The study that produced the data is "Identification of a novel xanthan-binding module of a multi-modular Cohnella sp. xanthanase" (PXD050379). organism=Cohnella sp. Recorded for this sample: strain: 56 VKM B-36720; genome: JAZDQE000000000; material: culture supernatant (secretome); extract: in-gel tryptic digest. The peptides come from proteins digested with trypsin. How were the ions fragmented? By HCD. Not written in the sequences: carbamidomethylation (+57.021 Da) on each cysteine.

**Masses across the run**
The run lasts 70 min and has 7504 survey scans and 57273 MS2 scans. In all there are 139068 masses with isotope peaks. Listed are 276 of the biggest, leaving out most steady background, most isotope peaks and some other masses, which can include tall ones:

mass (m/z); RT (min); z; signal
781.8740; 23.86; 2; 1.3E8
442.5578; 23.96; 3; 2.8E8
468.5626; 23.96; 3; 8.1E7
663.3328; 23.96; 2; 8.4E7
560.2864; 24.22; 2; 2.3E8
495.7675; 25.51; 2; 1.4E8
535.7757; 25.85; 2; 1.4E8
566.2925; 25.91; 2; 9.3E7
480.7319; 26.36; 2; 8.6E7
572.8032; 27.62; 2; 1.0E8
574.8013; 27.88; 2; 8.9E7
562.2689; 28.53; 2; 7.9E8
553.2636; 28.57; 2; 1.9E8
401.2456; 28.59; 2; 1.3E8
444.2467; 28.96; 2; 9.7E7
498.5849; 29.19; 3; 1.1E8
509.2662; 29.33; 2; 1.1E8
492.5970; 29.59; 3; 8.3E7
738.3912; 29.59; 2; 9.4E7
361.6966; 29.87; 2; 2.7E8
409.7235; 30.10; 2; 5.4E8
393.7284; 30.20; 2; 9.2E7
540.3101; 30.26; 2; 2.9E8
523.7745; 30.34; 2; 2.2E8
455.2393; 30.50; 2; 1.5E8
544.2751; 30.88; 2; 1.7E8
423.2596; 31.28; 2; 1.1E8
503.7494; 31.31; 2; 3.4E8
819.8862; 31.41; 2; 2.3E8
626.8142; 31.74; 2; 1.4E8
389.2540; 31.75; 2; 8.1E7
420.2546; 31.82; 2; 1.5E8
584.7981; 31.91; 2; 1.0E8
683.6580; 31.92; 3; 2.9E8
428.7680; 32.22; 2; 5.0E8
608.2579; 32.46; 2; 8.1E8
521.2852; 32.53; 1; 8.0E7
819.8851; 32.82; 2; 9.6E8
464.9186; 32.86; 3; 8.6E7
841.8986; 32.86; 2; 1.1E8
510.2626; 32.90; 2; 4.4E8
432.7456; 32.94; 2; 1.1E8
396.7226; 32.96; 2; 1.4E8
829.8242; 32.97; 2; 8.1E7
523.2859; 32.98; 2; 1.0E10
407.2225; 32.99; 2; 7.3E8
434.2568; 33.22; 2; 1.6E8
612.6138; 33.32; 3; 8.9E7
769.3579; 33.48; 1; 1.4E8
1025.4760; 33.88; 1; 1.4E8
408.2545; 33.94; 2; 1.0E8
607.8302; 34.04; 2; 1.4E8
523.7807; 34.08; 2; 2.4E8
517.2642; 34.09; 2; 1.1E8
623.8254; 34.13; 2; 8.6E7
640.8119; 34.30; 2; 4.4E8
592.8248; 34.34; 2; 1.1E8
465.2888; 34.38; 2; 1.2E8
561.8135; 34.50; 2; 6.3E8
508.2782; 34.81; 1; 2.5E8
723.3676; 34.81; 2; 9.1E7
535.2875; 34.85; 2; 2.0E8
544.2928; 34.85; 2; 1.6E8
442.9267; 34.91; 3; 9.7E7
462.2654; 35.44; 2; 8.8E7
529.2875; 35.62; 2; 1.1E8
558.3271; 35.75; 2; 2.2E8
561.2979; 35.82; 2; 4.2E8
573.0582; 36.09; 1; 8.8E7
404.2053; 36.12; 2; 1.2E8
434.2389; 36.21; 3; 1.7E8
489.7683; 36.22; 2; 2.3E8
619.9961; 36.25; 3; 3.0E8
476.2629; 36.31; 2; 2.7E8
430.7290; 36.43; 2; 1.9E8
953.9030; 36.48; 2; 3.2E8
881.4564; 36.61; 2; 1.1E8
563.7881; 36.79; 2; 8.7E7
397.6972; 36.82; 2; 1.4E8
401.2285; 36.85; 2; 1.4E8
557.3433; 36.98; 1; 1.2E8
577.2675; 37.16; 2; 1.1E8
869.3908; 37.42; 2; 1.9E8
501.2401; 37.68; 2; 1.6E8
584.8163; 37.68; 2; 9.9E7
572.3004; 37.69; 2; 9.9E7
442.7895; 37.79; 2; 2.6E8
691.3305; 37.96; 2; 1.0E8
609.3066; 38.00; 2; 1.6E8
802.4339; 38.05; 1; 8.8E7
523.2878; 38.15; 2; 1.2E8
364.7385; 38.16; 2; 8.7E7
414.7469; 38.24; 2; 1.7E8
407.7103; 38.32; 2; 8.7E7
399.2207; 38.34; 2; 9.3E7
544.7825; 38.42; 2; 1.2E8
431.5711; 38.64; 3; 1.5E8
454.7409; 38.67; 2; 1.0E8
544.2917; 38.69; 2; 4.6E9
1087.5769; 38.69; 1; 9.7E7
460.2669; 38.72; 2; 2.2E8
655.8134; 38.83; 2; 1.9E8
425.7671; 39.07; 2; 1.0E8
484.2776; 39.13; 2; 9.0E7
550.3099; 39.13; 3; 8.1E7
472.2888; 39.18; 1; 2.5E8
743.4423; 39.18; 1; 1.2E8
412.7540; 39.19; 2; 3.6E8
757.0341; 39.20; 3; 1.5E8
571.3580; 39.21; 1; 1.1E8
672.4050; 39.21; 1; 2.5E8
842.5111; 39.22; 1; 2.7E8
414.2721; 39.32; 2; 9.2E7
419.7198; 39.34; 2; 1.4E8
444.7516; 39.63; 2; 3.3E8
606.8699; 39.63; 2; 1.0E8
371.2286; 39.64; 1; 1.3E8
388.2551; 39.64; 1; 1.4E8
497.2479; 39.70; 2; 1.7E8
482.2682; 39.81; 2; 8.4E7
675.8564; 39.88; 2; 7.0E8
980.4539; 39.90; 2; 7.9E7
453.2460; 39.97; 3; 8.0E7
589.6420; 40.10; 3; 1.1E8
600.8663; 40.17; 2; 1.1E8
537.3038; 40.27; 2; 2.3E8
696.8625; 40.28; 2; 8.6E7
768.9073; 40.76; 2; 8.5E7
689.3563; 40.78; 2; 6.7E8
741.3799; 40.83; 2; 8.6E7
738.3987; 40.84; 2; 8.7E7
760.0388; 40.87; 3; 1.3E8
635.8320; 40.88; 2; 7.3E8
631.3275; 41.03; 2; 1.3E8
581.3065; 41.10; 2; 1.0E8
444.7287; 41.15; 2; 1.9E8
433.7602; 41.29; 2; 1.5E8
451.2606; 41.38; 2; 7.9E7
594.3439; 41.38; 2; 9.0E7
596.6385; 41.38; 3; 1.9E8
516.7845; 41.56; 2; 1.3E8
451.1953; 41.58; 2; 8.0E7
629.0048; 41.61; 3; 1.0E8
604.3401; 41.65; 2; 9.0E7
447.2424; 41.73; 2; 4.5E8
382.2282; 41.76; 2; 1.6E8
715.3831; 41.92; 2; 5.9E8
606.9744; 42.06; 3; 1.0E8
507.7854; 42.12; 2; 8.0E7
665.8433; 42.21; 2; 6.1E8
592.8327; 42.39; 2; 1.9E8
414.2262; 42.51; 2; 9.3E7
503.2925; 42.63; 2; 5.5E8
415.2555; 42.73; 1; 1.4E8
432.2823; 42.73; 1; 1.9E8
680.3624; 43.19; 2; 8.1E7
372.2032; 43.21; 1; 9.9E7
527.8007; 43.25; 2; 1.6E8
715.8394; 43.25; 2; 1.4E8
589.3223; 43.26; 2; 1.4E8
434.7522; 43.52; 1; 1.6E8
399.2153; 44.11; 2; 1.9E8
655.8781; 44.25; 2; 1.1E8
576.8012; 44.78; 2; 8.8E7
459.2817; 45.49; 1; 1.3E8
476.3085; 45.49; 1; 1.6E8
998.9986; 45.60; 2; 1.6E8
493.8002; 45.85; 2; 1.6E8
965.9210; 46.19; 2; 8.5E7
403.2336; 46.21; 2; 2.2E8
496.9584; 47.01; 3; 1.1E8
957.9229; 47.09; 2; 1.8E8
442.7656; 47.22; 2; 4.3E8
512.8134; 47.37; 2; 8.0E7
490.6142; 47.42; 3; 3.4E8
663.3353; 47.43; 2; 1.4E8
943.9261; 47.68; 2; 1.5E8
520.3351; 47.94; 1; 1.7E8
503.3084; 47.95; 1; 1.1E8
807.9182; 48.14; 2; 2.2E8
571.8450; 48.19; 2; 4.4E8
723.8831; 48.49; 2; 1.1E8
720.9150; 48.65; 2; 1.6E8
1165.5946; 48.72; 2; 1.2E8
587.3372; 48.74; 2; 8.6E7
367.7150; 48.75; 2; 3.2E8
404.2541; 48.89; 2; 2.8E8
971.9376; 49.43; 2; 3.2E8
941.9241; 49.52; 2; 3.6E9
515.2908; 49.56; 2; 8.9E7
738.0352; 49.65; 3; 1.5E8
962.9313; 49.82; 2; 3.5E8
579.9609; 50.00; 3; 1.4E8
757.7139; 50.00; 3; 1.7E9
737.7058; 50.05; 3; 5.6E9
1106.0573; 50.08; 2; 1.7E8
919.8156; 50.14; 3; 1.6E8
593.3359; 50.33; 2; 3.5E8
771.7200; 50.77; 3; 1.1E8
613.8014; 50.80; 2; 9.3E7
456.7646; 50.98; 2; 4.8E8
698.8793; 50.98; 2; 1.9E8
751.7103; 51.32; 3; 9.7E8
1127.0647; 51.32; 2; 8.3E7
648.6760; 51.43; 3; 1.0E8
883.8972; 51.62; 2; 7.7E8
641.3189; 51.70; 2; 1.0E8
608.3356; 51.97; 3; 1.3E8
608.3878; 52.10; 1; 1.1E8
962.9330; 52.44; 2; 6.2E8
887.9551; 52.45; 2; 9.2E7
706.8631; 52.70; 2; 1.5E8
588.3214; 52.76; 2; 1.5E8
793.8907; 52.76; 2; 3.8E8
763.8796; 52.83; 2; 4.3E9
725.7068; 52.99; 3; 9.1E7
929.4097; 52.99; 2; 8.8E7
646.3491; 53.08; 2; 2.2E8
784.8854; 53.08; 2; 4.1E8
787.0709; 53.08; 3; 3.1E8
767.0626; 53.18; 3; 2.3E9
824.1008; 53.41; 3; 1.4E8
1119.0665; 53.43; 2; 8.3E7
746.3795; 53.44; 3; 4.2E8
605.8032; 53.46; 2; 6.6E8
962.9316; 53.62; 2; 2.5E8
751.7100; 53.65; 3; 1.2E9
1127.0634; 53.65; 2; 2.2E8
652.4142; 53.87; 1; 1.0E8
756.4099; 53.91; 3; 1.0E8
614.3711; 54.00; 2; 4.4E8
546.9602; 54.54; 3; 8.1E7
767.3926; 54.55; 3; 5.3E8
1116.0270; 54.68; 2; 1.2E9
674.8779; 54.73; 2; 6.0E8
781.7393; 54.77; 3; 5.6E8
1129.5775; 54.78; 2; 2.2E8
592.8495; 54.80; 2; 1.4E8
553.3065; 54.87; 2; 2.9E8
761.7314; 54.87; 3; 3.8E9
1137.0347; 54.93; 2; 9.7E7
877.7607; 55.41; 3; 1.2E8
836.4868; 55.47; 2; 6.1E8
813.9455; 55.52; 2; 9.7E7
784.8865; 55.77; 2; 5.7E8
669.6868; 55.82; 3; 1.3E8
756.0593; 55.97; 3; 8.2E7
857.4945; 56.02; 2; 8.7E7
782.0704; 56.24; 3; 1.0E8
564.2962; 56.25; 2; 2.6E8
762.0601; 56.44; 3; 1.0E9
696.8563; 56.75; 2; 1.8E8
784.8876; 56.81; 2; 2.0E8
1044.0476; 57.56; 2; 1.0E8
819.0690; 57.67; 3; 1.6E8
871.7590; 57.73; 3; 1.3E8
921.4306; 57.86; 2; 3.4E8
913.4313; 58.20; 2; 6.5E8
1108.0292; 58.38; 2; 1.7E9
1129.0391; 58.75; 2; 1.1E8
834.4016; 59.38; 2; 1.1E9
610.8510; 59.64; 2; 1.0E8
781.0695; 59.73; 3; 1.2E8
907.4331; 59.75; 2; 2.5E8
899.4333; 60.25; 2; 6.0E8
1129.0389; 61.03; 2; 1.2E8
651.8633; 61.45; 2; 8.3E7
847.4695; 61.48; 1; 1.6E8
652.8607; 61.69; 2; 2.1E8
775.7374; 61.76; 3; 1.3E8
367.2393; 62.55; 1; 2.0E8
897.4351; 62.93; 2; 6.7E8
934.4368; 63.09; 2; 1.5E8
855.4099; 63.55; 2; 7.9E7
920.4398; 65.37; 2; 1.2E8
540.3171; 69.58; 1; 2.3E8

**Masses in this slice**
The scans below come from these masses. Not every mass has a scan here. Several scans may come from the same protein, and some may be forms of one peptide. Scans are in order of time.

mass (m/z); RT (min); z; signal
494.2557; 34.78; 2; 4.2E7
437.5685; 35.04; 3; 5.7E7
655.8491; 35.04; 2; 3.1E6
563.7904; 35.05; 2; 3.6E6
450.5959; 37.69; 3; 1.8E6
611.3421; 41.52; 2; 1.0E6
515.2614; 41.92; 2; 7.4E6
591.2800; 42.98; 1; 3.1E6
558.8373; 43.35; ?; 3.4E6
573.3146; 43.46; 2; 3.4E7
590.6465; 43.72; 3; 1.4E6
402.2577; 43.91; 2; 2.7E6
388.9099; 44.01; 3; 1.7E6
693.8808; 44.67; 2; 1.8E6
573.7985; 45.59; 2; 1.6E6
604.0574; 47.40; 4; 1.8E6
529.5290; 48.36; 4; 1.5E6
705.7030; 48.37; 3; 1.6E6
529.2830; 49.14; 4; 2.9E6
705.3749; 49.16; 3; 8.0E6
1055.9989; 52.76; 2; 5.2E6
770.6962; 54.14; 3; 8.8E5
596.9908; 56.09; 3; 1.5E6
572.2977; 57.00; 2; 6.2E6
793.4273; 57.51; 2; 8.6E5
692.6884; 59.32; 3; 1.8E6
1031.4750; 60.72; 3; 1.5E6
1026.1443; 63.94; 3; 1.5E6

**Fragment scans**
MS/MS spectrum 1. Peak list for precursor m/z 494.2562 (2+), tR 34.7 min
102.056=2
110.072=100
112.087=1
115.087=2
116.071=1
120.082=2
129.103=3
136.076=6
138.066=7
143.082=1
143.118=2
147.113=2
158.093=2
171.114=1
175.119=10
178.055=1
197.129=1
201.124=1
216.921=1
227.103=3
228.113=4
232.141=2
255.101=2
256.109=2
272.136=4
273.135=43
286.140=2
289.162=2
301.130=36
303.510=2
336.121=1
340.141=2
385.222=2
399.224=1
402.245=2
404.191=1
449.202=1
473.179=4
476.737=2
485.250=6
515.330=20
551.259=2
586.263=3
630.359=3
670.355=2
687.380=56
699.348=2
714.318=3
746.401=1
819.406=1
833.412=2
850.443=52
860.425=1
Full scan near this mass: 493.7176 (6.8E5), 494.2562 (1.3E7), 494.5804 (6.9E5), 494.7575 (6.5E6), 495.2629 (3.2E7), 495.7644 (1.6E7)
Shortlist:
1. HYGDILNR [firm, 99%]
Source protein: Sugar phosphate isomerase/epimerase (DFP98_10630, A0A3D9KDE8, Cohnella phaseoli)
Interpreted peaks:
m/z 175.12: y1+
m/z 289.16: y2+
m/z 402.25: y3+
m/z 515.33: y4+
m/z 630.36: y5+
m/z 687.38: y6+
m/z 850.44: y7+
m/z 301.13: b2+
m/z 473.18: b4+
m/z 586.26: b5+
m/z 699.35: b6+
m/z 158.09: y1-NH3+
m/z 272.14: y2-NH3+
m/z 385.22: y3-NH3+
m/z 670.36: y6-NH3+
m/z 833.41: y7-NH3+
m/z 340.14: b3-H2O+
m/z 273.14: a2+
m/z 485.25: p-H2O++
m/z 286.14: internal GDI
m/z 336.12: internal YGD
m/z 399.22: internal GDIL
m/z 449.20: internal YGDI
m/z 110.07: immonium H
m/z 112.09: immonium R-NH3
m/z 136.08: immonium Y

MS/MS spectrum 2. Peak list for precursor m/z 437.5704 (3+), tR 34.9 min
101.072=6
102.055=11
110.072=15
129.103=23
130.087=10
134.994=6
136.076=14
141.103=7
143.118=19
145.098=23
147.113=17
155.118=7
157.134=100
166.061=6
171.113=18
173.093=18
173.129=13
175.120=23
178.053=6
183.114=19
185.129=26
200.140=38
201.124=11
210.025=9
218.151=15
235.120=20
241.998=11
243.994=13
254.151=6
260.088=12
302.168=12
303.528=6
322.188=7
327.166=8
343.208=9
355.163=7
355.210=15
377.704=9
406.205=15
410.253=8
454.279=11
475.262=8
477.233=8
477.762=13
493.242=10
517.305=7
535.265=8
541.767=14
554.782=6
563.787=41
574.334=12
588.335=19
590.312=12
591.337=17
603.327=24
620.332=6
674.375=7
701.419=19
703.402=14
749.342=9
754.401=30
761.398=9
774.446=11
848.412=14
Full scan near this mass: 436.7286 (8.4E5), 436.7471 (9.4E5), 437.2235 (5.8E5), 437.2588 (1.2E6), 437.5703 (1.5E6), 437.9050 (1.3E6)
Shortlist:
1. ALGDSIYHVHAK [firm, 99%]
Source protein: Sugar phosphate isomerase/epimerase (DFP98_10630, A0A3D9KDE8, Cohnella phaseoli)
Interpreted peaks:
m/z 147.11: y1+
m/z 218.15: y2+
m/z 355.21: y3+
m/z 454.28: y4+
m/z 591.34: y5+
m/z 754.40: y6+
m/z 377.70: y6++
m/z 477.76: y8++
m/z 563.79: y10++
m/z 620.33: y11++
m/z 185.13: b2+
m/z 129.10: y1-H2O+
m/z 130.09: y1-NH3+
m/z 200.14: y2-H2O+
m/z 201.12: y2-NH3+
m/z 554.78: y10-H2O++
m/z 157.13: a2+
m/z 260.09: internal GDS
m/z 110.07: immonium H
m/z 136.08: immonium Y

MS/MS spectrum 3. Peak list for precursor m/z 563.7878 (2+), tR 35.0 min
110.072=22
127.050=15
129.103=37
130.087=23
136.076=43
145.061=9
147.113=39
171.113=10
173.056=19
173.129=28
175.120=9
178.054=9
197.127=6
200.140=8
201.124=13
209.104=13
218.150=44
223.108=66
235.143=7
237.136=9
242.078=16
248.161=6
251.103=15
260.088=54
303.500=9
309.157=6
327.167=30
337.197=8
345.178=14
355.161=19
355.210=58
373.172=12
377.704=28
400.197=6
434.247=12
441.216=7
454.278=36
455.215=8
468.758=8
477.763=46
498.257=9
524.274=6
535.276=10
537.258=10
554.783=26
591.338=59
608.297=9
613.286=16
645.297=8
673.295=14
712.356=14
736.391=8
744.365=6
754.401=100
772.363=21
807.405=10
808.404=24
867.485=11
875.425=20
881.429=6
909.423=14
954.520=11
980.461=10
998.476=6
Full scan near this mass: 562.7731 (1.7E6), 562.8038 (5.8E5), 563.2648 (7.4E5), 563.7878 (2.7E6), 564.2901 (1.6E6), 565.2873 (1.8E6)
Relative to scan 2, this peptide measures about 184.13 Da lighter. The two peak together, so the shorter may have broken off the longer in the ion source. The peaks in common include that scan's y1+, y2+, y3+, y4+, y5+, y6+, y6++ and y8++.
Shortlist:
1. GDSIYHVHAK [firm, 99%]
Source protein: Sugar phosphate isomerase/epimerase (DFP98_10630, A0A3D9KDE8, Cohnella phaseoli)
Interpreted peaks:
m/z 147.11: y1+
m/z 218.15: y2+
m/z 355.21: y3+
m/z 454.28: y4+
m/z 591.34: y5+
m/z 754.40: y6+
m/z 377.70: y6++
m/z 867.49: y7+
m/z 434.25: y7++
m/z 954.52: y8+
m/z 477.76: y8++
m/z 535.28: y9++
m/z 173.06: b2+
m/z 260.09: b3+
m/z 373.17: b4+
m/z 673.30: b6+
m/z 772.36: b7+
m/z 909.42: b8+
m/z 455.22: b8++
m/z 980.46: b9+
m/z 129.10: y1-H2O+
m/z 130.09: y1-NH3+
m/z 200.14: y2-H2O+
m/z 201.12: y2-NH3+
m/z 337.20: y3-H2O+
m/z 468.76: y8-H2O++
m/z 242.08: b3-H2O+
m/z 355.16: b4-H2O+
m/z 145.06: a2+
m/z 345.18: a4+
m/z 645.30: a6+
m/z 744.37: a7+
m/z 881.43: a8+
m/z 554.78: p-H2O++
m/z 209.10: internal HA
m/z 237.14: internal HV
m/z 400.20: internal YHV
m/z 537.26: internal YHVH
m/z 110.07: immonium H
m/z 136.08: immonium Y

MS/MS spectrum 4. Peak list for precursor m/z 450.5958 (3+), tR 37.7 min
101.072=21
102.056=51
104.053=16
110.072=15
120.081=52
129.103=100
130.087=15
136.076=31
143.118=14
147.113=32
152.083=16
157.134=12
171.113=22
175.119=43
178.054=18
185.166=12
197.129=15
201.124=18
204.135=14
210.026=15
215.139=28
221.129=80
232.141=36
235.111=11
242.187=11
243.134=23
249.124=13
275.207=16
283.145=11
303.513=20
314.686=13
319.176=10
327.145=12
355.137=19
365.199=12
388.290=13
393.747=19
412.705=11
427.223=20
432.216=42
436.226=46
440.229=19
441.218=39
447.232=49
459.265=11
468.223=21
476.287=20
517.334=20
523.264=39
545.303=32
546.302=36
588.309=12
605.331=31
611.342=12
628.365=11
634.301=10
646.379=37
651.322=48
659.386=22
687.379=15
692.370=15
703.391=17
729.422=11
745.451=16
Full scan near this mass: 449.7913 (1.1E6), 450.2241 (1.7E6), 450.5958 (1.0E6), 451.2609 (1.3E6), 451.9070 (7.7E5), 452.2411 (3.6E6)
Shortlist:
1. KYALEVEELKK [firm, 99%]
Source protein: DivIVA domain-containing protein (KB449_16310, A0ABT6TIA2, Cohnella hashimotonis)
Interpreted peaks:
m/z 147.11: y1+
m/z 275.21: y2+
m/z 388.29: y3+
m/z 517.33: y4+
m/z 646.38: y5+
m/z 745.45: y6+
m/z 611.34: y10++
m/z 476.29: b4+
m/z 605.33: b5+
m/z 129.10: y1-H2O+
m/z 130.09: y1-NH3+
m/z 628.37: y5-H2O+
m/z 314.69: y5-H2O++
m/z 459.27: b4-NH3+
m/z 588.31: b5-NH3+
m/z 687.38: b6-NH3+
m/z 102.06: immonium E
m/z 136.08: immonium Y

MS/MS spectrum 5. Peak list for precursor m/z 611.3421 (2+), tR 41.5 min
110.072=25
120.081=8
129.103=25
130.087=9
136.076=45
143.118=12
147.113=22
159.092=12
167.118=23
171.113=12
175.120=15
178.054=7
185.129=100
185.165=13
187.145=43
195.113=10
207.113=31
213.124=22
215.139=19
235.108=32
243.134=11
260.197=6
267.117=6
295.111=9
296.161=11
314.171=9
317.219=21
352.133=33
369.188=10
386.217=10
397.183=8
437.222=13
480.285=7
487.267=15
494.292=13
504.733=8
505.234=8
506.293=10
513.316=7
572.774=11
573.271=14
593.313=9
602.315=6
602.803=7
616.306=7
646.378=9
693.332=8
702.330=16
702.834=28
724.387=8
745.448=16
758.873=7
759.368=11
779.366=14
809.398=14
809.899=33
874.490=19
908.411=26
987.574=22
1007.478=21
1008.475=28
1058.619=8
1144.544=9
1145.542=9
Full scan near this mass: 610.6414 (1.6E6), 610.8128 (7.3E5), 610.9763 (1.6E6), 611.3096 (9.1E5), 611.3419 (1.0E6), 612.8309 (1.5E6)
Compared with scan 4, this peptide measures about 128.10 Da lighter. The peaks in common include scan 4's y1+, y5+ and y6+.
Shortlist:
1. YALEVEELKK [firm, 99%]
Source protein: DivIVA domain-containing protein (KB449_16310, A0ABT6TIA2, Cohnella hashimotonis)
Interpreted peaks:
m/z 147.11: y1+
m/z 646.38: y5+
m/z 745.45: y6+
m/z 874.49: y7+
m/z 987.57: y8+
m/z 494.29: y8++
m/z 1058.62: y9+
m/z 235.11: b2+
m/z 129.10: y1-H2O+
m/z 130.09: y1-NH3+
m/z 207.11: a2+
m/z 296.16: internal ALE-H2O
m/z 314.17: internal ALE
m/z 136.08: immonium Y

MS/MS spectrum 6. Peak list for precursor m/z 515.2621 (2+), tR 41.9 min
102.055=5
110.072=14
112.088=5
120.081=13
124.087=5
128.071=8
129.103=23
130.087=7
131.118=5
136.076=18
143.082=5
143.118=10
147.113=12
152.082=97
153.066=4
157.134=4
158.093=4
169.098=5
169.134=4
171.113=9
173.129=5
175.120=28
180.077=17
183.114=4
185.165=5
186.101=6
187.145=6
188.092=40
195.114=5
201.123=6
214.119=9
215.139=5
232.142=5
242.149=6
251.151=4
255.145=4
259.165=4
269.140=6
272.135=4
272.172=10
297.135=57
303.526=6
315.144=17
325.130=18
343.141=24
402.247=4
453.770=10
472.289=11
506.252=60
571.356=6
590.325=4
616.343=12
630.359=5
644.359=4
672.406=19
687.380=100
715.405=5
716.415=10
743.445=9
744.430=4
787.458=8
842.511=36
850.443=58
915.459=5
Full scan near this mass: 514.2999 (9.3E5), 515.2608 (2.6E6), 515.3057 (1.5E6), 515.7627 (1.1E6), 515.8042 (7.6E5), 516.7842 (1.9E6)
Relative to scan 1, the neutral mass is about 42.01 Da heavier. Shared peaks include scan 1's y1+, y3+, y5+, y6+ and y7+. Shifted by that mass: that scan's b2+ to 343.14.
Shortlist:
1. (ac)-HYGDILNR [good, 85%]
Source protein: Sugar phosphate isomerase/epimerase (DFP98_10630, A0A3D9KDE8, Cohnella phaseoli)
Interpreted peaks:
m/z 175.12: y1+
m/z 402.25: y3+
m/z 630.36: y5+
m/z 687.38: y6+
m/z 850.44: y7+
m/z 180.08: b1+
m/z 343.14: b2+
m/z 158.09: y1-NH3+
m/z 272.14: y2-NH3+
m/z 325.13: b2-H2O+
m/z 152.08: a1+
m/z 315.14: a2+
m/z 506.25: p-H2O++
m/z 110.07: immonium H
m/z 112.09: immonium R-NH3
m/z 136.08: immonium Y

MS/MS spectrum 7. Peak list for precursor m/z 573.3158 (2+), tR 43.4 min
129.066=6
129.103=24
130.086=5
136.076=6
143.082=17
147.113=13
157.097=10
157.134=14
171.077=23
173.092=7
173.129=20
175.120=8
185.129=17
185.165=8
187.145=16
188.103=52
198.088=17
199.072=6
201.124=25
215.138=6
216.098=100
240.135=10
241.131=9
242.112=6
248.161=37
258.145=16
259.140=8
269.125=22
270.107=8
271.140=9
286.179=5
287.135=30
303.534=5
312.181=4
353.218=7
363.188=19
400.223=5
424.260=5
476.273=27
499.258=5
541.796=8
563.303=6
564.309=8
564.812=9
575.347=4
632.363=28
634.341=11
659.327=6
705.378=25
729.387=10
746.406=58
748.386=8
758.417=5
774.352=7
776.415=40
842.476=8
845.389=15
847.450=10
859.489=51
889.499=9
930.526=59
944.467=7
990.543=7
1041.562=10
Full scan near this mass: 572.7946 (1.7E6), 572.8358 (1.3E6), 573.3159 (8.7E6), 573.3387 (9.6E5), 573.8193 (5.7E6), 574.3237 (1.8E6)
Shortlist:
1. NTALNGVLDTK [firm, 99%]
Source protein: Sugar phosphate isomerase/epimerase (DFP98_10630, A0A3D9KDE8, Cohnella phaseoli)
Interpreted peaks:
m/z 147.11: y1+
m/z 248.16: y2+
m/z 363.19: y3+
m/z 476.27: y4+
m/z 575.35: y5+
m/z 632.36: y6+
m/z 746.41: y7+
m/z 859.49: y8+
m/z 930.53: y9+
m/z 216.10: b2+
m/z 287.14: b3+
m/z 400.22: b4+
m/z 129.10: y1-H2O+
m/z 130.09: y1-NH3+
m/z 198.09: b2-H2O+
m/z 199.07: b2-NH3+
m/z 269.13: b3-H2O+
m/z 270.11: b3-NH3+
m/z 188.10: a2+
m/z 259.14: a3+
m/z 564.31: p-H2O++
m/z 157.10: internal GV
m/z 157.13: internal AL-CO
m/z 173.09: internal TA
m/z 185.13: internal AL
m/z 271.14: internal NGV
m/z 286.18: internal TAL
m/z 564.81: p-H2O++ iso1

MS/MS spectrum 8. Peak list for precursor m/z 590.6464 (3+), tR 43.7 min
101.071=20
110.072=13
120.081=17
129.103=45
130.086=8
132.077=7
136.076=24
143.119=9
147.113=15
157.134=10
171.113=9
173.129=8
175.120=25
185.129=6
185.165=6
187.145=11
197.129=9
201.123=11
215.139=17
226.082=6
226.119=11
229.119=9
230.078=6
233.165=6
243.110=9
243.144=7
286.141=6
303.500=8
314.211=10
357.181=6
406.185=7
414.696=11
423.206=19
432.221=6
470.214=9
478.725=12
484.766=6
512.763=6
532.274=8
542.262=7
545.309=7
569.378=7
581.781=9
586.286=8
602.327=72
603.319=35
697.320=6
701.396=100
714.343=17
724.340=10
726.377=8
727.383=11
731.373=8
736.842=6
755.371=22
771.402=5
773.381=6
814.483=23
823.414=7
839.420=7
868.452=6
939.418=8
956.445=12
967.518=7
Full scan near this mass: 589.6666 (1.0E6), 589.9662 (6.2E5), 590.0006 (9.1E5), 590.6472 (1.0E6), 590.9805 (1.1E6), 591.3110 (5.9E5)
Shortlist:
1. DNKDLQNQIVGLQER [firm, 99%]
Source protein: DivIVA domain-containing protein (KB449_16310, A0ABT6TIA2, Cohnella hashimotonis)
Interpreted peaks:
m/z 175.12: y1+
m/z 432.22: y3+
m/z 545.31: y4+
m/z 602.33: y5+
m/z 701.40: y6+
m/z 814.48: y7+
m/z 230.08: b2+
m/z 586.29: b5+
m/z 714.34: b6+
m/z 414.70: b7++
m/z 956.45: b8+
m/z 478.73: b8++
m/z 697.32: b6-NH3+
m/z 406.19: b7-NH3++
m/z 939.42: b8-NH3+
m/z 470.21: b8-NH3++
m/z 357.18: internal DLQ
m/z 101.07: immonium Q

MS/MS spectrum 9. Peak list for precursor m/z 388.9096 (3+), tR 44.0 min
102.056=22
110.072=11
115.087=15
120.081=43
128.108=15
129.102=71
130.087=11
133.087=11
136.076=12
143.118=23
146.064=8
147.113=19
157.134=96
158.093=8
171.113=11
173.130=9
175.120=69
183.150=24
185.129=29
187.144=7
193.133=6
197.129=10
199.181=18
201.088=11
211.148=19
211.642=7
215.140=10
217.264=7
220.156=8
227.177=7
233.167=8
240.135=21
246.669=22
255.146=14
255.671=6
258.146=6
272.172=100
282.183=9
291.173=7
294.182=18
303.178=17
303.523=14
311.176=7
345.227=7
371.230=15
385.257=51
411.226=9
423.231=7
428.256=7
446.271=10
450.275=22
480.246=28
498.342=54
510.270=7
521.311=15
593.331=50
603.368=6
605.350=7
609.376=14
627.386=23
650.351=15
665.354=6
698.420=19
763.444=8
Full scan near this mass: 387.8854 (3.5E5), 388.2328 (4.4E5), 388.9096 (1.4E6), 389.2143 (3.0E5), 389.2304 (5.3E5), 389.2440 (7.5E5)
Shortlist:
1. QKPIAELLPR [firm, 99%]
Source protein: Aldo/keto reductase (KB449_23065, A0ABT6TM01, Cohnella hashimotonis)
Interpreted peaks:
m/z 175.12: y1+
m/z 272.17: y2+
m/z 385.26: y3+
m/z 193.13: y3++
m/z 498.34: y4+
m/z 627.39: y5+
m/z 698.42: y6+
m/z 303.52: y8+++
m/z 158.09: y1-NH3+
m/z 255.15: y2-NH3+
m/z 609.38: y5-H2O+
m/z 446.27: y8-NH3++
m/z 240.14: b2-NH3+
m/z 450.28: b4-NH3+
m/z 521.31: b5-NH3+
m/z 650.35: b6-NH3+
m/z 763.44: b7-NH3+
m/z 282.18: internal PIA
m/z 411.23: internal PIAE
m/z 102.06: immonium E

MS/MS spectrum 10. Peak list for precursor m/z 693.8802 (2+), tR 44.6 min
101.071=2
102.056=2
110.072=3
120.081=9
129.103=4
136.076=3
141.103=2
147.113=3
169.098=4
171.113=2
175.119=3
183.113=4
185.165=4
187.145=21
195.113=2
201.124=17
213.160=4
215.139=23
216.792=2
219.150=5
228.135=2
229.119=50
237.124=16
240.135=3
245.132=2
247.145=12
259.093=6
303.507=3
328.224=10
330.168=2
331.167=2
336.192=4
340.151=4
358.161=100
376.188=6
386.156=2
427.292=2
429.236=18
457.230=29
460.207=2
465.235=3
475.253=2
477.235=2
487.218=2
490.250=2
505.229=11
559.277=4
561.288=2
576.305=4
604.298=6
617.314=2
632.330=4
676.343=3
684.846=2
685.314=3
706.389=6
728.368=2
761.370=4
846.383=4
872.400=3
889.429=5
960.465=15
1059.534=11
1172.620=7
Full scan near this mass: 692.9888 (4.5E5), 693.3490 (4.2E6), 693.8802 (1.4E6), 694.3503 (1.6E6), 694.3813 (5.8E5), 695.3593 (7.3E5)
Shortlist:
1. TIIVAQEAADEVK [firm, 99%]
Source protein: DivIVA domain-containing protein (KB449_16310, A0ABT6TIA2, Cohnella hashimotonis)
Interpreted peaks:
m/z 147.11: y1+
m/z 490.25: y4+
m/z 561.29: y5+
m/z 632.33: y6+
m/z 761.37: y7+
m/z 889.43: y8+
m/z 960.47: y9+
m/z 1059.53: y10+
m/z 1172.62: y11+
m/z 215.14: b2+
m/z 328.22: b3+
m/z 427.29: b4+
m/z 129.10: y1-H2O+
m/z 872.40: y8-NH3+
m/z 187.15: a2+
m/z 101.07: immonium Q
m/z 102.06: immonium E

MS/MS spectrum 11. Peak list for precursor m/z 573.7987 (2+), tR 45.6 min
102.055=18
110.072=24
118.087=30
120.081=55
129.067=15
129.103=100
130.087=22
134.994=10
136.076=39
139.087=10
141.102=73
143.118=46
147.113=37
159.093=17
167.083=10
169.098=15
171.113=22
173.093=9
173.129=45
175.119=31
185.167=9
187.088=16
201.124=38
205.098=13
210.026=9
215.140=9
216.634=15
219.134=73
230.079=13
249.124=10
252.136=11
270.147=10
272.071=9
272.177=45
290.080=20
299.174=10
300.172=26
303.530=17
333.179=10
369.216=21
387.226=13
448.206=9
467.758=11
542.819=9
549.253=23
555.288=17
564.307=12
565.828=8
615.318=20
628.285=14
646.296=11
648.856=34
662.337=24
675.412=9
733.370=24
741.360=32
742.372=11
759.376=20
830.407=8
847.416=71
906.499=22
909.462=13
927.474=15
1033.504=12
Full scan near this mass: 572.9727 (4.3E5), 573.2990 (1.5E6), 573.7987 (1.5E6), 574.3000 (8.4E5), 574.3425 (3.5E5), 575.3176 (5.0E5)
Shortlist:
1. ECLKDLPATV picked at isotope +1 [firm, 99%]
Source protein: AbrB/MazE/SpoVT family DNA-binding domain-containing protein (KB449_31165, A0ABT6TU58, Cohnella hashimotonis)
Interpreted peaks:
m/z 118.09: y1+
m/z 219.13: y2+
m/z 387.23: y4+
m/z 290.08: b2+
m/z 646.30: b5+
m/z 759.38: b6+
m/z 927.47: b8+
m/z 201.12: y2-H2O+
m/z 369.22: y4-H2O+
m/z 272.07: b2-H2O+
m/z 628.29: b5-H2O+
m/z 741.36: b6-H2O+
m/z 909.46: b8-H2O+
m/z 102.06: a1+
m/z 564.31: p-H2O++
m/z 252.14: internal PAT-H2O
m/z 270.15: internal PAT

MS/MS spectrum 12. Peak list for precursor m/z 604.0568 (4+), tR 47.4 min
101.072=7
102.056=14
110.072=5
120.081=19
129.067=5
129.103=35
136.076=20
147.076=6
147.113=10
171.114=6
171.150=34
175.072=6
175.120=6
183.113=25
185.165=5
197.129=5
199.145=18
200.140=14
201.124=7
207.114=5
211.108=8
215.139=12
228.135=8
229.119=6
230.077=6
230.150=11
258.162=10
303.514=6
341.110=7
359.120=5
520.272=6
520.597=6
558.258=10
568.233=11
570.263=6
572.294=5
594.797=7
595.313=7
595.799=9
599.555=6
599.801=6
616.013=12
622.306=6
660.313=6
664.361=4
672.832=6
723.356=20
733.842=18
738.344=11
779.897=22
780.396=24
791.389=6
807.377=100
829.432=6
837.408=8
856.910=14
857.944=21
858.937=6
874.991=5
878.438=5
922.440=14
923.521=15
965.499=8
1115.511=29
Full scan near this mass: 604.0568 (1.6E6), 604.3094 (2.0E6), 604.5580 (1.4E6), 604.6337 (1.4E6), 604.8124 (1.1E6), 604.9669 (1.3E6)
Shortlist:
1. QVEDNLGVLAMKPFTAEEHER [good, 90%]
Source protein: Aldo/keto reductase (KB449_23065, A0ABT6TM01, Cohnella hashimotonis)
Interpreted peaks:
m/z 175.12: y1+
m/z 570.26: y4+
m/z 1115.51: y9+
m/z 558.26: y9++
m/z 622.31: y10++
m/z 723.36: y12++
m/z 779.90: y13++
m/z 829.43: y14++
m/z 572.29: y15+++
m/z 228.14: b2+
m/z 857.94: b16++
m/z 211.11: b2-NH3+
m/z 568.23: b5-H2O+
m/z 738.34: b7-H2O+
m/z 837.41: b8-H2O+
m/z 101.07: a1+
m/z 200.14: a2+
m/z 599.56: p-H2O++++
m/z 599.80: p-NH3++++
m/z 341.11: internal EDN-H2O
m/z 359.12: internal EDN
m/z 102.06: immonium E
m/z 110.07: immonium H
m/z 120.08: immonium F
m/z 780.40: y13++ iso1

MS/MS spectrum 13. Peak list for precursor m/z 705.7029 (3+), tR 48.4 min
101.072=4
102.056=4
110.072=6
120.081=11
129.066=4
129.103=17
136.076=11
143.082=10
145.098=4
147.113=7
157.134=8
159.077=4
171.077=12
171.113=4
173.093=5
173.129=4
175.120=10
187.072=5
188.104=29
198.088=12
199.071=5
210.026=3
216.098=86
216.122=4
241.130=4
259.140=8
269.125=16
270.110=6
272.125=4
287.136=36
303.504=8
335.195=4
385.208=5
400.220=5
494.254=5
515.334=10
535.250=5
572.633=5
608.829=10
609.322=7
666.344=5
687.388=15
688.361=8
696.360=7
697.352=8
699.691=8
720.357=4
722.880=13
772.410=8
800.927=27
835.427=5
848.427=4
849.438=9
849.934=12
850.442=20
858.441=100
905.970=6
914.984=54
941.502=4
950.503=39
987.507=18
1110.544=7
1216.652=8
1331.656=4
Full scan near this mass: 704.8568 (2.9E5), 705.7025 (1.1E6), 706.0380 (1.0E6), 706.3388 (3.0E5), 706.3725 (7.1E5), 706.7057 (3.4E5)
Against scan 7, this peptide measures about 969.47 Da heavier. Shared peaks include that scan's b2+, b3+ and b4+.
Shortlist:
1. NTALN(deam)GVLDTKHYGDILNR [firm, 99%]
Source protein: Sugar phosphate isomerase/epimerase (DFP98_10630, A0A3D9KDE8, Cohnella phaseoli)
Interpreted peaks:
m/z 175.12: y1+
m/z 515.33: y4+
m/z 687.39: y6+
m/z 850.44: y7+
m/z 987.51: y8+
m/z 494.25: y8++
m/z 1216.65: y10+
m/z 608.83: y10++
m/z 1331.66: y11+
m/z 666.34: y11++
m/z 722.88: y12++
m/z 772.41: y13++
m/z 800.93: y14++
m/z 858.44: y15++
m/z 914.98: y16++
m/z 950.50: y17++
m/z 216.10: b2+
m/z 287.14: b3+
m/z 400.22: b4+
m/z 849.44: y15-H2O++
m/z 849.93: y15-NH3++
m/z 905.97: y16-H2O++
m/z 941.50: y17-H2O++
m/z 198.09: b2-H2O+
m/z 199.07: b2-NH3+
m/z 269.13: b3-H2O+
m/z 270.11: b3-NH3+
m/z 848.43: b16-H2O++
m/z 188.10: a2+
m/z 259.14: a3+
m/z 699.69: p-H2O+++
m/z 145.10: internal TA-CO
m/z 173.09: internal TA
m/z 272.13: internal N(deam)GV
m/z 385.21: internal LN(deam)GV
m/z 110.07: immonium H
m/z 136.08: immonium Y

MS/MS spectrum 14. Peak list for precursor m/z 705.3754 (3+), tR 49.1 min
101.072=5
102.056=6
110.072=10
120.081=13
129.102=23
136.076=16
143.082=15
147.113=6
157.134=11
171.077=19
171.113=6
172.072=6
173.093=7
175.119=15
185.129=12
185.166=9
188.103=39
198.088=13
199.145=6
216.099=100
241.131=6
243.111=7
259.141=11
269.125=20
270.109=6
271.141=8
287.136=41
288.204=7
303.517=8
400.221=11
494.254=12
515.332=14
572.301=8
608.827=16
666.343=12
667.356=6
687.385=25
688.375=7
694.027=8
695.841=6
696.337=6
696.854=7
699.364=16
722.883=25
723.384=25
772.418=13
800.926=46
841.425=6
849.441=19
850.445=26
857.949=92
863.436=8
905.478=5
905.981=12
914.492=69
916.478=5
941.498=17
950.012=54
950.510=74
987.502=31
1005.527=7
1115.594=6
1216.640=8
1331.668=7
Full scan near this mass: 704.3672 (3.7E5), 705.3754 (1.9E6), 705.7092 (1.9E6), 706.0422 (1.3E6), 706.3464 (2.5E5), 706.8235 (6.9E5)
Relative to scan 13, the neutral mass is about 0.98 Da lighter. The peaks in common include scan 13's y8++, y10+, y10++, y11+, y11++, y12++, y13++ and y14++. Moved by the same mass, divided by the ion's charge: that scan's y15++ to 857.95, y16++ to 914.49, y17++ to 950.01.
Shortlist:
1. NTALNGVLDTKHYGDILNR [firm, 99%]
Source protein: Sugar phosphate isomerase/epimerase (DFP98_10630, A0A3D9KDE8, Cohnella phaseoli)
Interpreted peaks:
m/z 175.12: y1+
m/z 515.33: y4+
m/z 687.39: y6+
m/z 850.45: y7+
m/z 987.50: y8+
m/z 494.25: y8++
m/z 1115.59: y9+
m/z 1216.64: y10+
m/z 608.83: y10++
m/z 1331.67: y11+
m/z 666.34: y11++
m/z 722.88: y12++
m/z 772.42: y13++
m/z 800.93: y14++
m/z 857.95: y15++
m/z 914.49: y16++
m/z 950.01: y17++
m/z 667.36: y18+++
m/z 216.10: b2+
m/z 287.14: b3+
m/z 400.22: b4+
m/z 849.44: y15-NH3++
m/z 905.48: y16-H2O++
m/z 905.98: y16-NH3++
m/z 941.50: y17-NH3++
m/z 198.09: b2-H2O+
m/z 269.13: b3-H2O+
m/z 270.11: b3-NH3+
m/z 188.10: a2+
m/z 259.14: a3+
m/z 699.36: p-H2O+++
m/z 157.13: internal AL-CO
m/z 172.07: internal NG
m/z 173.09: internal TA
m/z 185.13: internal AL
m/z 271.14: internal NGV
m/z 110.07: immonium H
m/z 136.08: immonium Y
m/z 723.38: y12++ iso1
m/z 950.51: y17++ iso1

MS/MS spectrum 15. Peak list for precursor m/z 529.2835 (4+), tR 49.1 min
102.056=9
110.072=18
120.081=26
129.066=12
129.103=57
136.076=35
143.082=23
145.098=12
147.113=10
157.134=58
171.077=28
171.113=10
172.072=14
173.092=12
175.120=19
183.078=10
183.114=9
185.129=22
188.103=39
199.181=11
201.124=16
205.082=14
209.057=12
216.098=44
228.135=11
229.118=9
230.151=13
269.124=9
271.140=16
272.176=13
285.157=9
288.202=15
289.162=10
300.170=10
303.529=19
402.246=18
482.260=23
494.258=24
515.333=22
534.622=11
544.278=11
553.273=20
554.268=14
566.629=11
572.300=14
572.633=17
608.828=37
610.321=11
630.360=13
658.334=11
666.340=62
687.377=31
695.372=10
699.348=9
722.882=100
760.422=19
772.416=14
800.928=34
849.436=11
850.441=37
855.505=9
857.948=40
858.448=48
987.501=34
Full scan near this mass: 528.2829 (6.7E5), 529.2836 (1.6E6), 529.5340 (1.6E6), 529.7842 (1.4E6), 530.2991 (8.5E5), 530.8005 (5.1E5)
The same neutral mass as scan 14, in a different charge state and at about the same time. The peaks in common include scan 14's y8+, y8++, y10++, y11++, y12++, y13++, y14++ and y15++.
Shortlist:
1. NTALNGVLDTKHYGDILNR [firm, 99%]
Source protein: Sugar phosphate isomerase/epimerase (DFP98_10630, A0A3D9KDE8, Cohnella phaseoli)
Interpreted peaks:
m/z 175.12: y1+
m/z 289.16: y2+
m/z 402.25: y3+
m/z 515.33: y4+
m/z 630.36: y5+
m/z 687.38: y6+
m/z 850.44: y7+
m/z 987.50: y8+
m/z 494.26: y8++
m/z 608.83: y10++
m/z 666.34: y11++
m/z 722.88: y12++
m/z 482.26: y12+++
m/z 772.42: y13++
m/z 800.93: y14++
m/z 857.95: y15++
m/z 572.30: y15+++
m/z 216.10: b2+
m/z 849.44: y15-NH3++
m/z 269.12: b3-H2O+
m/z 553.27: b6-H2O+
m/z 188.10: a2+
m/z 145.10: internal TA-CO
m/z 157.13: internal AL-CO
m/z 172.07: internal NG
m/z 173.09: internal TA
m/z 185.13: internal AL
m/z 201.12: internal LD-CO
m/z 228.14: internal LN
m/z 229.12: internal LD
m/z 230.15: internal TK
m/z 271.14: internal NGV
m/z 285.16: internal LNG
m/z 110.07: immonium H
m/z 136.08: immonium Y
m/z 572.63: y15+++ iso1
m/z 858.45: y15++ iso1

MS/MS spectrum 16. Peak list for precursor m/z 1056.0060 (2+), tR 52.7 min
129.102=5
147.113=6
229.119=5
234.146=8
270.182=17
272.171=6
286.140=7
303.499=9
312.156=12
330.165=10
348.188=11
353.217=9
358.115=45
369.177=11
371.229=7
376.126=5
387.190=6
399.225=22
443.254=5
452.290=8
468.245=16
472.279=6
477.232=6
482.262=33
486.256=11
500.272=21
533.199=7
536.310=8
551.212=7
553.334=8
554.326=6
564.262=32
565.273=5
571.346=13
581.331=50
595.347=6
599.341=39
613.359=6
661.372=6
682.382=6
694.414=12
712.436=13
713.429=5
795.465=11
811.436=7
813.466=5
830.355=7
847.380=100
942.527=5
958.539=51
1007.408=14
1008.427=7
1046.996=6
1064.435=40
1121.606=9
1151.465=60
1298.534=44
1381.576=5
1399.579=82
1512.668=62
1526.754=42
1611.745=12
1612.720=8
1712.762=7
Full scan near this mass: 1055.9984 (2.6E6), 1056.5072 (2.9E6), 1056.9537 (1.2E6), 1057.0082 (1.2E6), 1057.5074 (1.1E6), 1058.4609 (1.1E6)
Shortlist: no peptide assigned

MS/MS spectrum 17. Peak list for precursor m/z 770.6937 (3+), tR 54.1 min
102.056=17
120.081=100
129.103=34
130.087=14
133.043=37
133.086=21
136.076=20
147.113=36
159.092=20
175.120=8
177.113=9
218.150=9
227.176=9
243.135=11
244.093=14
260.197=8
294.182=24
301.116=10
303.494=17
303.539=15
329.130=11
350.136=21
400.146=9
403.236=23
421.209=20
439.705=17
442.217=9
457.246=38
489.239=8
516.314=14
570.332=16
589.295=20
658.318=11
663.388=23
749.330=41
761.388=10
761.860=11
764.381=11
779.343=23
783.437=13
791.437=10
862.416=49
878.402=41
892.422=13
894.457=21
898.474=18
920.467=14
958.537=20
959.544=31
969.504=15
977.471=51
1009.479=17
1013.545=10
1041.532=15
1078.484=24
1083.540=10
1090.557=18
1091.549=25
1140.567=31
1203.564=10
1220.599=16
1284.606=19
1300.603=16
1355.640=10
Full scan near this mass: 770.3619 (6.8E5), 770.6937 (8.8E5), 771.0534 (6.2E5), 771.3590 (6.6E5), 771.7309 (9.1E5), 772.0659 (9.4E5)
Shortlist:
1. KYEPACIFCGNADNVIYFK picked at isotope +1 [good, 90%]
Source protein: AbrB/MazE/SpoVT family DNA-binding domain-containing protein (KB449_31165, A0ABT6TU58, Cohnella hashimotonis)
Interpreted peaks:
m/z 147.11: y1+
m/z 294.18: y2+
m/z 457.25: y3+
m/z 570.33: y4+
m/z 783.44: y6+
m/z 898.47: y7+
m/z 969.50: y8+
m/z 1083.54: y9+
m/z 1140.57: y10+
m/z 1300.60: y11+
m/z 421.21: b3+
m/z 589.30: b5+
m/z 749.33: b6+
m/z 862.42: b7+
m/z 1009.48: b8+
m/z 129.10: y1-H2O+
m/z 130.09: y1-NH3+
m/z 301.12: internal NAD
m/z 329.13: internal PAC
m/z 102.06: immonium E
m/z 120.08: immonium F
m/z 133.04: immonium C(cam)
m/z 136.08: immonium Y

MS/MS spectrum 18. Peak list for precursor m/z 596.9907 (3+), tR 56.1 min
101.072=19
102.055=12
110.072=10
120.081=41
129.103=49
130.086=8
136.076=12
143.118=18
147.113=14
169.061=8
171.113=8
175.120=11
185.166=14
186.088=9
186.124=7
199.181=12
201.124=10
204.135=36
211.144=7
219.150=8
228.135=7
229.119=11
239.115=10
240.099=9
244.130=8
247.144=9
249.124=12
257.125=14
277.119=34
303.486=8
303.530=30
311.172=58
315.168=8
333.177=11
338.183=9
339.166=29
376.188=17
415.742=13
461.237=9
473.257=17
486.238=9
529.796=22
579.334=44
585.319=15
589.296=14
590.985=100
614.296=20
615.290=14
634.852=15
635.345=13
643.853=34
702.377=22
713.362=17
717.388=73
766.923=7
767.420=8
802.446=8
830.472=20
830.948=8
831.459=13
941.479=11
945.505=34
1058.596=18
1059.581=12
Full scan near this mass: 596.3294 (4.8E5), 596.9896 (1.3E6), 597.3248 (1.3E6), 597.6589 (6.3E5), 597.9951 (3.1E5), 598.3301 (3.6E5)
Shortlist:
1. QGAVFEVLDKLQQEGK [firm, 99%]
Source protein: Aldo/keto reductase (KB449_23065, A0ABT6TM01, Cohnella hashimotonis)
Interpreted peaks:
m/z 147.11: y1+
m/z 204.14: y2+
m/z 333.18: y3+
m/z 461.24: y4+
m/z 589.30: y5+
m/z 702.38: y6+
m/z 830.47: y7+
m/z 415.74: y7++
m/z 945.51: y8+
m/z 473.26: y8++
m/z 1058.60: y9+
m/z 529.80: y9++
m/z 579.33: y10++
m/z 643.85: y11++
m/z 717.39: y12++
m/z 766.92: y13++
m/z 802.45: y14++
m/z 830.95: y15++
m/z 186.09: b2+
m/z 257.13: b3+
m/z 129.10: y1-H2O+
m/z 130.09: y1-NH3+
m/z 186.12: y2-H2O+
m/z 315.17: y3-H2O+
m/z 634.85: y11-H2O++
m/z 635.35: y11-NH3++
m/z 169.06: b2-NH3+
m/z 239.12: b3-H2O+
m/z 240.10: b3-NH3+
m/z 338.18: b4-H2O+
m/z 339.17: b4-NH3+
m/z 486.24: b5-NH3+
m/z 614.30: b6-H2O+
m/z 713.36: b7-H2O+
m/z 941.48: b9-H2O+
m/z 101.07: a1+
m/z 590.99: p-H2O+++
m/z 143.12: internal AV-CO
m/z 171.11: internal AV
m/z 201.12: internal EV-CO
m/z 219.15: internal VF-CO
m/z 228.14: internal GAV
m/z 229.12: internal EV
m/z 244.13: internal DK
m/z 247.14: internal VF
m/z 249.12: internal FE-CO
m/z 277.12: internal FE
m/z 376.19: internal VFE
m/z 102.06: immonium E
m/z 120.08: immonium F
m/z 767.42: y13++ iso1

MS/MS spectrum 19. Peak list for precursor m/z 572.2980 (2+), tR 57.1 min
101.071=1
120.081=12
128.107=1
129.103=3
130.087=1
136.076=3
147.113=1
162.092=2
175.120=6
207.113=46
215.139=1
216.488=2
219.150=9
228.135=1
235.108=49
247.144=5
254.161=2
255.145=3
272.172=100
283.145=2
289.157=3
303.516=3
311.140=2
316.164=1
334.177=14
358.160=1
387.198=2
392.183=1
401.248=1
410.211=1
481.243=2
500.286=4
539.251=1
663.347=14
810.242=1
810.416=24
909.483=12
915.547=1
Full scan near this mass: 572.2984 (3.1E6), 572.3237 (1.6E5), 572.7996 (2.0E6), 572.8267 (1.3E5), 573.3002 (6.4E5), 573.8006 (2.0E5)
Shortlist:
1. SFVFYLDPR [firm, 99%]
Source protein: Putative glycoside hydrolase with GxGYxYP motif (DFP98_11184, A0A3D9JRY8, Cohnella phaseoli)
Interpreted peaks:
m/z 175.12: y1+
m/z 272.17: y2+
m/z 387.20: y3+
m/z 500.29: y4+
m/z 663.35: y5+
m/z 810.42: y6+
m/z 909.48: y7+
m/z 235.11: b2+
m/z 334.18: b3+
m/z 481.24: b4+
m/z 254.16: y2-H2O+
m/z 255.15: y2-NH3+
m/z 316.16: b3-H2O+
m/z 207.11: a2+
m/z 219.15: internal FV-CO
m/z 247.14: internal FV
m/z 283.15: internal FY-CO
m/z 311.14: internal FY
m/z 392.18: internal YLD
m/z 410.21: internal VFY
m/z 539.25: internal FYLD
m/z 120.08: immonium F
m/z 136.08: immonium Y

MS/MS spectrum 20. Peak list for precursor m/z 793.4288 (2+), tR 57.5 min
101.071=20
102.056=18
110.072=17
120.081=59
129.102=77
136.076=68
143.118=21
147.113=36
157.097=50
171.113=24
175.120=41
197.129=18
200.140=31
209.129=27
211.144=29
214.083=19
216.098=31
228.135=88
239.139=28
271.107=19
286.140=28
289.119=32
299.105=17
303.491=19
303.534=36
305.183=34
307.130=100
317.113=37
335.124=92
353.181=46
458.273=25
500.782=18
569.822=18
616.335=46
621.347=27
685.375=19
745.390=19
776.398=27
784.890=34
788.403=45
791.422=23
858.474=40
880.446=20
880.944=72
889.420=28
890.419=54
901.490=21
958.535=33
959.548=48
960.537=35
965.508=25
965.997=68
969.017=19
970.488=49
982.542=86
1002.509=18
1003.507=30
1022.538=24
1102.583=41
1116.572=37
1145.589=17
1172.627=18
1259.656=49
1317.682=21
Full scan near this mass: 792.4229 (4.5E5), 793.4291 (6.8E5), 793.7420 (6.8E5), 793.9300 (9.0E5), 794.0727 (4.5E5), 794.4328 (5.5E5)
Shortlist:
1. GVELASQLGWIAEGR [good, 90%]
Source protein: Aldo/keto reductase (KB449_23065, A0ABT6TM01, Cohnella hashimotonis)
Interpreted peaks:
m/z 175.12: y1+
m/z 788.40: y7+
m/z 901.49: y8+
m/z 1116.57: y10+
m/z 157.10: b2+
m/z 286.14: b3+
m/z 129.10: a2+
m/z 101.07: immonium Q
m/z 102.06: immonium E

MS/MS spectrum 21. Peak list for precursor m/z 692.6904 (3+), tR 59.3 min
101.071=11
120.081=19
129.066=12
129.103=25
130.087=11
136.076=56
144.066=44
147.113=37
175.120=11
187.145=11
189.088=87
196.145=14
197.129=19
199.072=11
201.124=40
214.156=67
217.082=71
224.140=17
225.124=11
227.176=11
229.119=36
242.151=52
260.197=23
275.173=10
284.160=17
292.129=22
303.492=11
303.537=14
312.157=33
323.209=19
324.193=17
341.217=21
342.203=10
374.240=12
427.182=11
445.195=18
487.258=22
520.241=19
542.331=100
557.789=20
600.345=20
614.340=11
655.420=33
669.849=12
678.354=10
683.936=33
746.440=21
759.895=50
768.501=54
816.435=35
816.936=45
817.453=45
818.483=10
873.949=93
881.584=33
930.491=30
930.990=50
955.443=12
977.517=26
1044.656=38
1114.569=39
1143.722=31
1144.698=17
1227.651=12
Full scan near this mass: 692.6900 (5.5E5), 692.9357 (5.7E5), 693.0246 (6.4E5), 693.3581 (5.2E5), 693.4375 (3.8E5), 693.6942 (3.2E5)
Shortlist:
1. DTIDLYQIHCAPFEILK [firm, 99%]
Source protein: Aldo/keto reductase (KB449_23065, A0ABT6TM01, Cohnella hashimotonis)
Interpreted peaks:
m/z 147.11: y1+
m/z 260.20: y2+
m/z 187.15: y3++
m/z 746.44: y6+
m/z 977.52: y8+
m/z 1114.57: y9+
m/z 557.79: y9++
m/z 1227.65: y10+
m/z 614.34: y10++
m/z 678.35: y11++
m/z 759.90: y12++
m/z 816.44: y13++
m/z 873.95: y14++
m/z 930.49: y15++
m/z 217.08: b2+
m/z 445.20: b4+
m/z 129.10: y1-H2O+
m/z 130.09: y1-NH3+
m/z 669.85: y11-NH3++
m/z 199.07: b2-H2O+
m/z 312.16: b3-H2O+
m/z 427.18: b4-H2O+
m/z 189.09: a2+
m/z 201.12: internal ID-CO
m/z 214.16: internal QI-CO
m/z 227.18: internal IL
m/z 229.12: internal ID
m/z 242.15: internal QI
m/z 292.13: internal YQ
m/z 342.20: internal IDL
m/z 487.26: internal PFEI
m/z 520.24: internal DLYQ
m/z 101.07: immonium Q
m/z 120.08: immonium F
m/z 136.08: immonium Y
m/z 816.94: y13++ iso1
m/z 930.99: y15++ iso1

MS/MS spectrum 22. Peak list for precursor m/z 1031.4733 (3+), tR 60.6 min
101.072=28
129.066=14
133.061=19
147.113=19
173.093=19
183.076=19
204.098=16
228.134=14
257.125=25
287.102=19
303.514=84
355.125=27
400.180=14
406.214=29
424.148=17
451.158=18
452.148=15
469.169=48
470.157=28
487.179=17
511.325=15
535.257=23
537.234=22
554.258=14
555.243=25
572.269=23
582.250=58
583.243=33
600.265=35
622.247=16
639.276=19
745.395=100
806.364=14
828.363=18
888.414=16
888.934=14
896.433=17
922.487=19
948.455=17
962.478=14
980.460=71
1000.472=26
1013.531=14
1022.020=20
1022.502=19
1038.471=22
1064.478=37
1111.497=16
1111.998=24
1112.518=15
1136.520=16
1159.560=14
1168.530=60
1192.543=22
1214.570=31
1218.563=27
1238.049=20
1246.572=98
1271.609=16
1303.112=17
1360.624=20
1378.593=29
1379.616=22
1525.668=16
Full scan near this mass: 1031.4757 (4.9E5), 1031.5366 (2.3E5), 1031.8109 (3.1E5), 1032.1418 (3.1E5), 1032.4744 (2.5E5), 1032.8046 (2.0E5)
Shortlist:
1. EAGDNIGVNFDPSHLFWQGM(ox)DPIECVK picked at isotope +1 [firm, 99%]
Source protein: Sugar phosphate isomerase/epimerase (DFP98_10630, A0A3D9KDE8, Cohnella phaseoli)
Interpreted peaks:
m/z 147.11: y1+
m/z 406.21: y3+
m/z 535.26: y4+
m/z 745.40: y6+
m/z 1064.48: y9+
m/z 1192.54: y10+
m/z 1378.59: y11+
m/z 1525.67: y12+
m/z 888.41: y14++
m/z 980.46: y16++
m/z 1111.50: y18++
m/z 1168.53: y19++
m/z 1246.57: y21++
m/z 1303.11: y22++
m/z 487.18: b5+
m/z 600.27: b6+
m/z 1000.47: y9-CH4SO+
m/z 1360.62: y11-H2O+
m/z 948.46: y16-CH4SO++
m/z 1214.57: y21-CH4SO++
m/z 1238.05: y21-NH3++
m/z 183.08: b2-H2O+
m/z 355.13: b4-H2O+
m/z 469.17: b5-H2O+
m/z 470.16: b5-NH3+
m/z 582.25: b6-H2O+
m/z 583.24: b6-NH3+
m/z 639.28: b7-H2O+
m/z 173.09: a2+
m/z 572.27: a6+
m/z 129.07: internal AG
m/z 228.13: internal NI
m/z 287.10: internal GDN
m/z 400.18: internal GDNI
m/z 101.07: immonium Q
m/z 1112.00: y18++ iso1

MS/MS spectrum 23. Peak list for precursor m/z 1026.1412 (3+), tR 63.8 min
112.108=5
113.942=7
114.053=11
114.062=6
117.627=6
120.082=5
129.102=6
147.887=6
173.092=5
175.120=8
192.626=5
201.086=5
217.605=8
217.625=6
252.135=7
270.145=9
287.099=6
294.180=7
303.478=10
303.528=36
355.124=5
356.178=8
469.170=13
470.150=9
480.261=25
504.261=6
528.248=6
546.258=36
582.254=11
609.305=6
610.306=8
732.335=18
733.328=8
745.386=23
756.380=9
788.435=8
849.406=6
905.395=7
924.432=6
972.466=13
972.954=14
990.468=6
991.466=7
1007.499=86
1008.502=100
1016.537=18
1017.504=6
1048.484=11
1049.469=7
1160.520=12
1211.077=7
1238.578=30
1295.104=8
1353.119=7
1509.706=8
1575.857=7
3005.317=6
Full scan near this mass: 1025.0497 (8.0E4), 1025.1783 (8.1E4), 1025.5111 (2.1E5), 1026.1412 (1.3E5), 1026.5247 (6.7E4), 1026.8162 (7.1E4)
Shortlist:
1. EAGDNIGVNFDPSHLFWQGMDPIECVK picked at isotope +1 [good, 90%]
Source protein: Sugar phosphate isomerase/epimerase (DFP98_10630, A0A3D9KDE8, Cohnella phaseoli)
Interpreted peaks:
m/z 745.39: y6+
m/z 991.47: y8+
m/z 1048.48: y9+
m/z 1509.71: y12+
m/z 972.47: y16++
m/z 1160.52: y19++
m/z 1238.58: y21++
m/z 1295.10: y22++
m/z 201.09: b2+
m/z 129.10: y1-H2O+
m/z 355.12: b4-H2O+
m/z 469.17: b5-H2O+
m/z 470.15: b5-NH3+
m/z 582.25: b6-H2O+
m/z 173.09: a2+
m/z 287.10: internal GDN
m/z 120.08: immonium F

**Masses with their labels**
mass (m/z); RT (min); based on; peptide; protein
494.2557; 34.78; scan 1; HYGDILNR; Sugar phosphate isomerase/epimerase (A0A3D9KDE8)
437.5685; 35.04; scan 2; ALGDSIYHVHAK; Sugar phosphate isomerase/epimerase (A0A3D9KDE8)
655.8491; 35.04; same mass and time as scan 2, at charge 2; ALGDSIYHVHAK; Sugar phosphate isomerase/epimerase (A0A3D9KDE8)
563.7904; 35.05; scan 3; GDSIYHVHAK; Sugar phosphate isomerase/epimerase (A0A3D9KDE8)
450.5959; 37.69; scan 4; KYALEVEELKK; DivIVA domain-containing protein (A0ABT6TIA2)
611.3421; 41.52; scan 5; YALEVEELKK; DivIVA domain-containing protein (A0ABT6TIA2)
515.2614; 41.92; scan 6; (ac)-HYGDILNR; Sugar phosphate isomerase/epimerase (A0A3D9KDE8)
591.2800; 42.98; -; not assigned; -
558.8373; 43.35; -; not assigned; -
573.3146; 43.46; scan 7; NTALNGVLDTK; Sugar phosphate isomerase/epimerase (A0A3D9KDE8)
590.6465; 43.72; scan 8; DNKDLQNQIVGLQER; DivIVA domain-containing protein (A0ABT6TIA2)
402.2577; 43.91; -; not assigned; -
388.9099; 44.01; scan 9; QKPIAELLPR; Aldo/keto reductase (A0ABT6TM01)
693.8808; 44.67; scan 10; TIIVAQEAADEVK; DivIVA domain-containing protein (A0ABT6TIA2)
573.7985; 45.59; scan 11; ECLKDLPATV picked at isotope +1; AbrB/MazE/SpoVT family DNA-binding domain-containing protein (A0ABT6TU58)
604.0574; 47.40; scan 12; QVEDNLGVLAMKPFTAEEHER; Aldo/keto reductase (A0ABT6TM01)
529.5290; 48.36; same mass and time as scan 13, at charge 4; NTALN(deam)GVLDTKHYGDILNR; Sugar phosphate isomerase/epimerase (A0A3D9KDE8)
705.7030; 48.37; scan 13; NTALN(deam)GVLDTKHYGDILNR; Sugar phosphate isomerase/epimerase (A0A3D9KDE8)
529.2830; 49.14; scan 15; NTALNGVLDTKHYGDILNR; Sugar phosphate isomerase/epimerase (A0A3D9KDE8)
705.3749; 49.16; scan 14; NTALNGVLDTKHYGDILNR; Sugar phosphate isomerase/epimerase (A0A3D9KDE8)
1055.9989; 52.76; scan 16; not assigned; -
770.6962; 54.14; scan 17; KYEPACIFCGNADNVIYFK picked at isotope +1; AbrB/MazE/SpoVT family DNA-binding domain-containing protein (A0ABT6TU58)
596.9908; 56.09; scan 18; QGAVFEVLDKLQQEGK; Aldo/keto reductase (A0ABT6TM01)
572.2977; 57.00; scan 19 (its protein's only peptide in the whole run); SFVFYLDPR; Putative glycoside hydrolase with GxGYxYP motif (A0A3D9JRY8) (rests on one peptide)
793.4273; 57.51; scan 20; GVELASQLGWIAEGR; Aldo/keto reductase (A0ABT6TM01)
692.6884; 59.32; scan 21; DTIDLYQIHCAPFEILK; Aldo/keto reductase (A0ABT6TM01)
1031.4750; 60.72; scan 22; EAGDNIGVNFDPSHLFWQGM(ox)DPIECVK picked at isotope +1; Sugar phosphate isomerase/epimerase (A0A3D9KDE8)
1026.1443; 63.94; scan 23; EAGDNIGVNFDPSHLFWQGMDPIECVK picked at isotope +1; Sugar phosphate isomerase/epimerase (A0A3D9KDE8)

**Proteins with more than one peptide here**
- Scans 1, 2, 3, 6, 7, 13, 14, 15, 22 and 23: 6 peptides of Sugar phosphate isomerase/epimerase (DFP98_10630, A0A3D9KDE8, Cohnella phaseoli). These scans cover residues 195-233 and 241-259 of its 328 residues.
- Scans 4, 5, 8 and 10: 4 peptides of DivIVA domain-containing protein (KB449_16310, A0ABT6TIA2, Cohnella hashimotonis). These scans cover residues 42-56, 70-82 and 113-123 of its 170 residues.
- Scans 9, 12, 18, 20 and 21: 5 peptides of Aldo/keto reductase (KB449_23065, A0ABT6TM01, Cohnella hashimotonis). These scans cover residues 113-145, 180-189, 247-261 and 290-310 of its 327 residues.
- Scans 11 and 17: 2 peptides of AbrB/MazE/SpoVT family DNA-binding domain-containing protein (KB449_31165, A0ABT6TU58, Cohnella hashimotonis). These scans cover residues 48-66 and 73-82 of its 82 residues.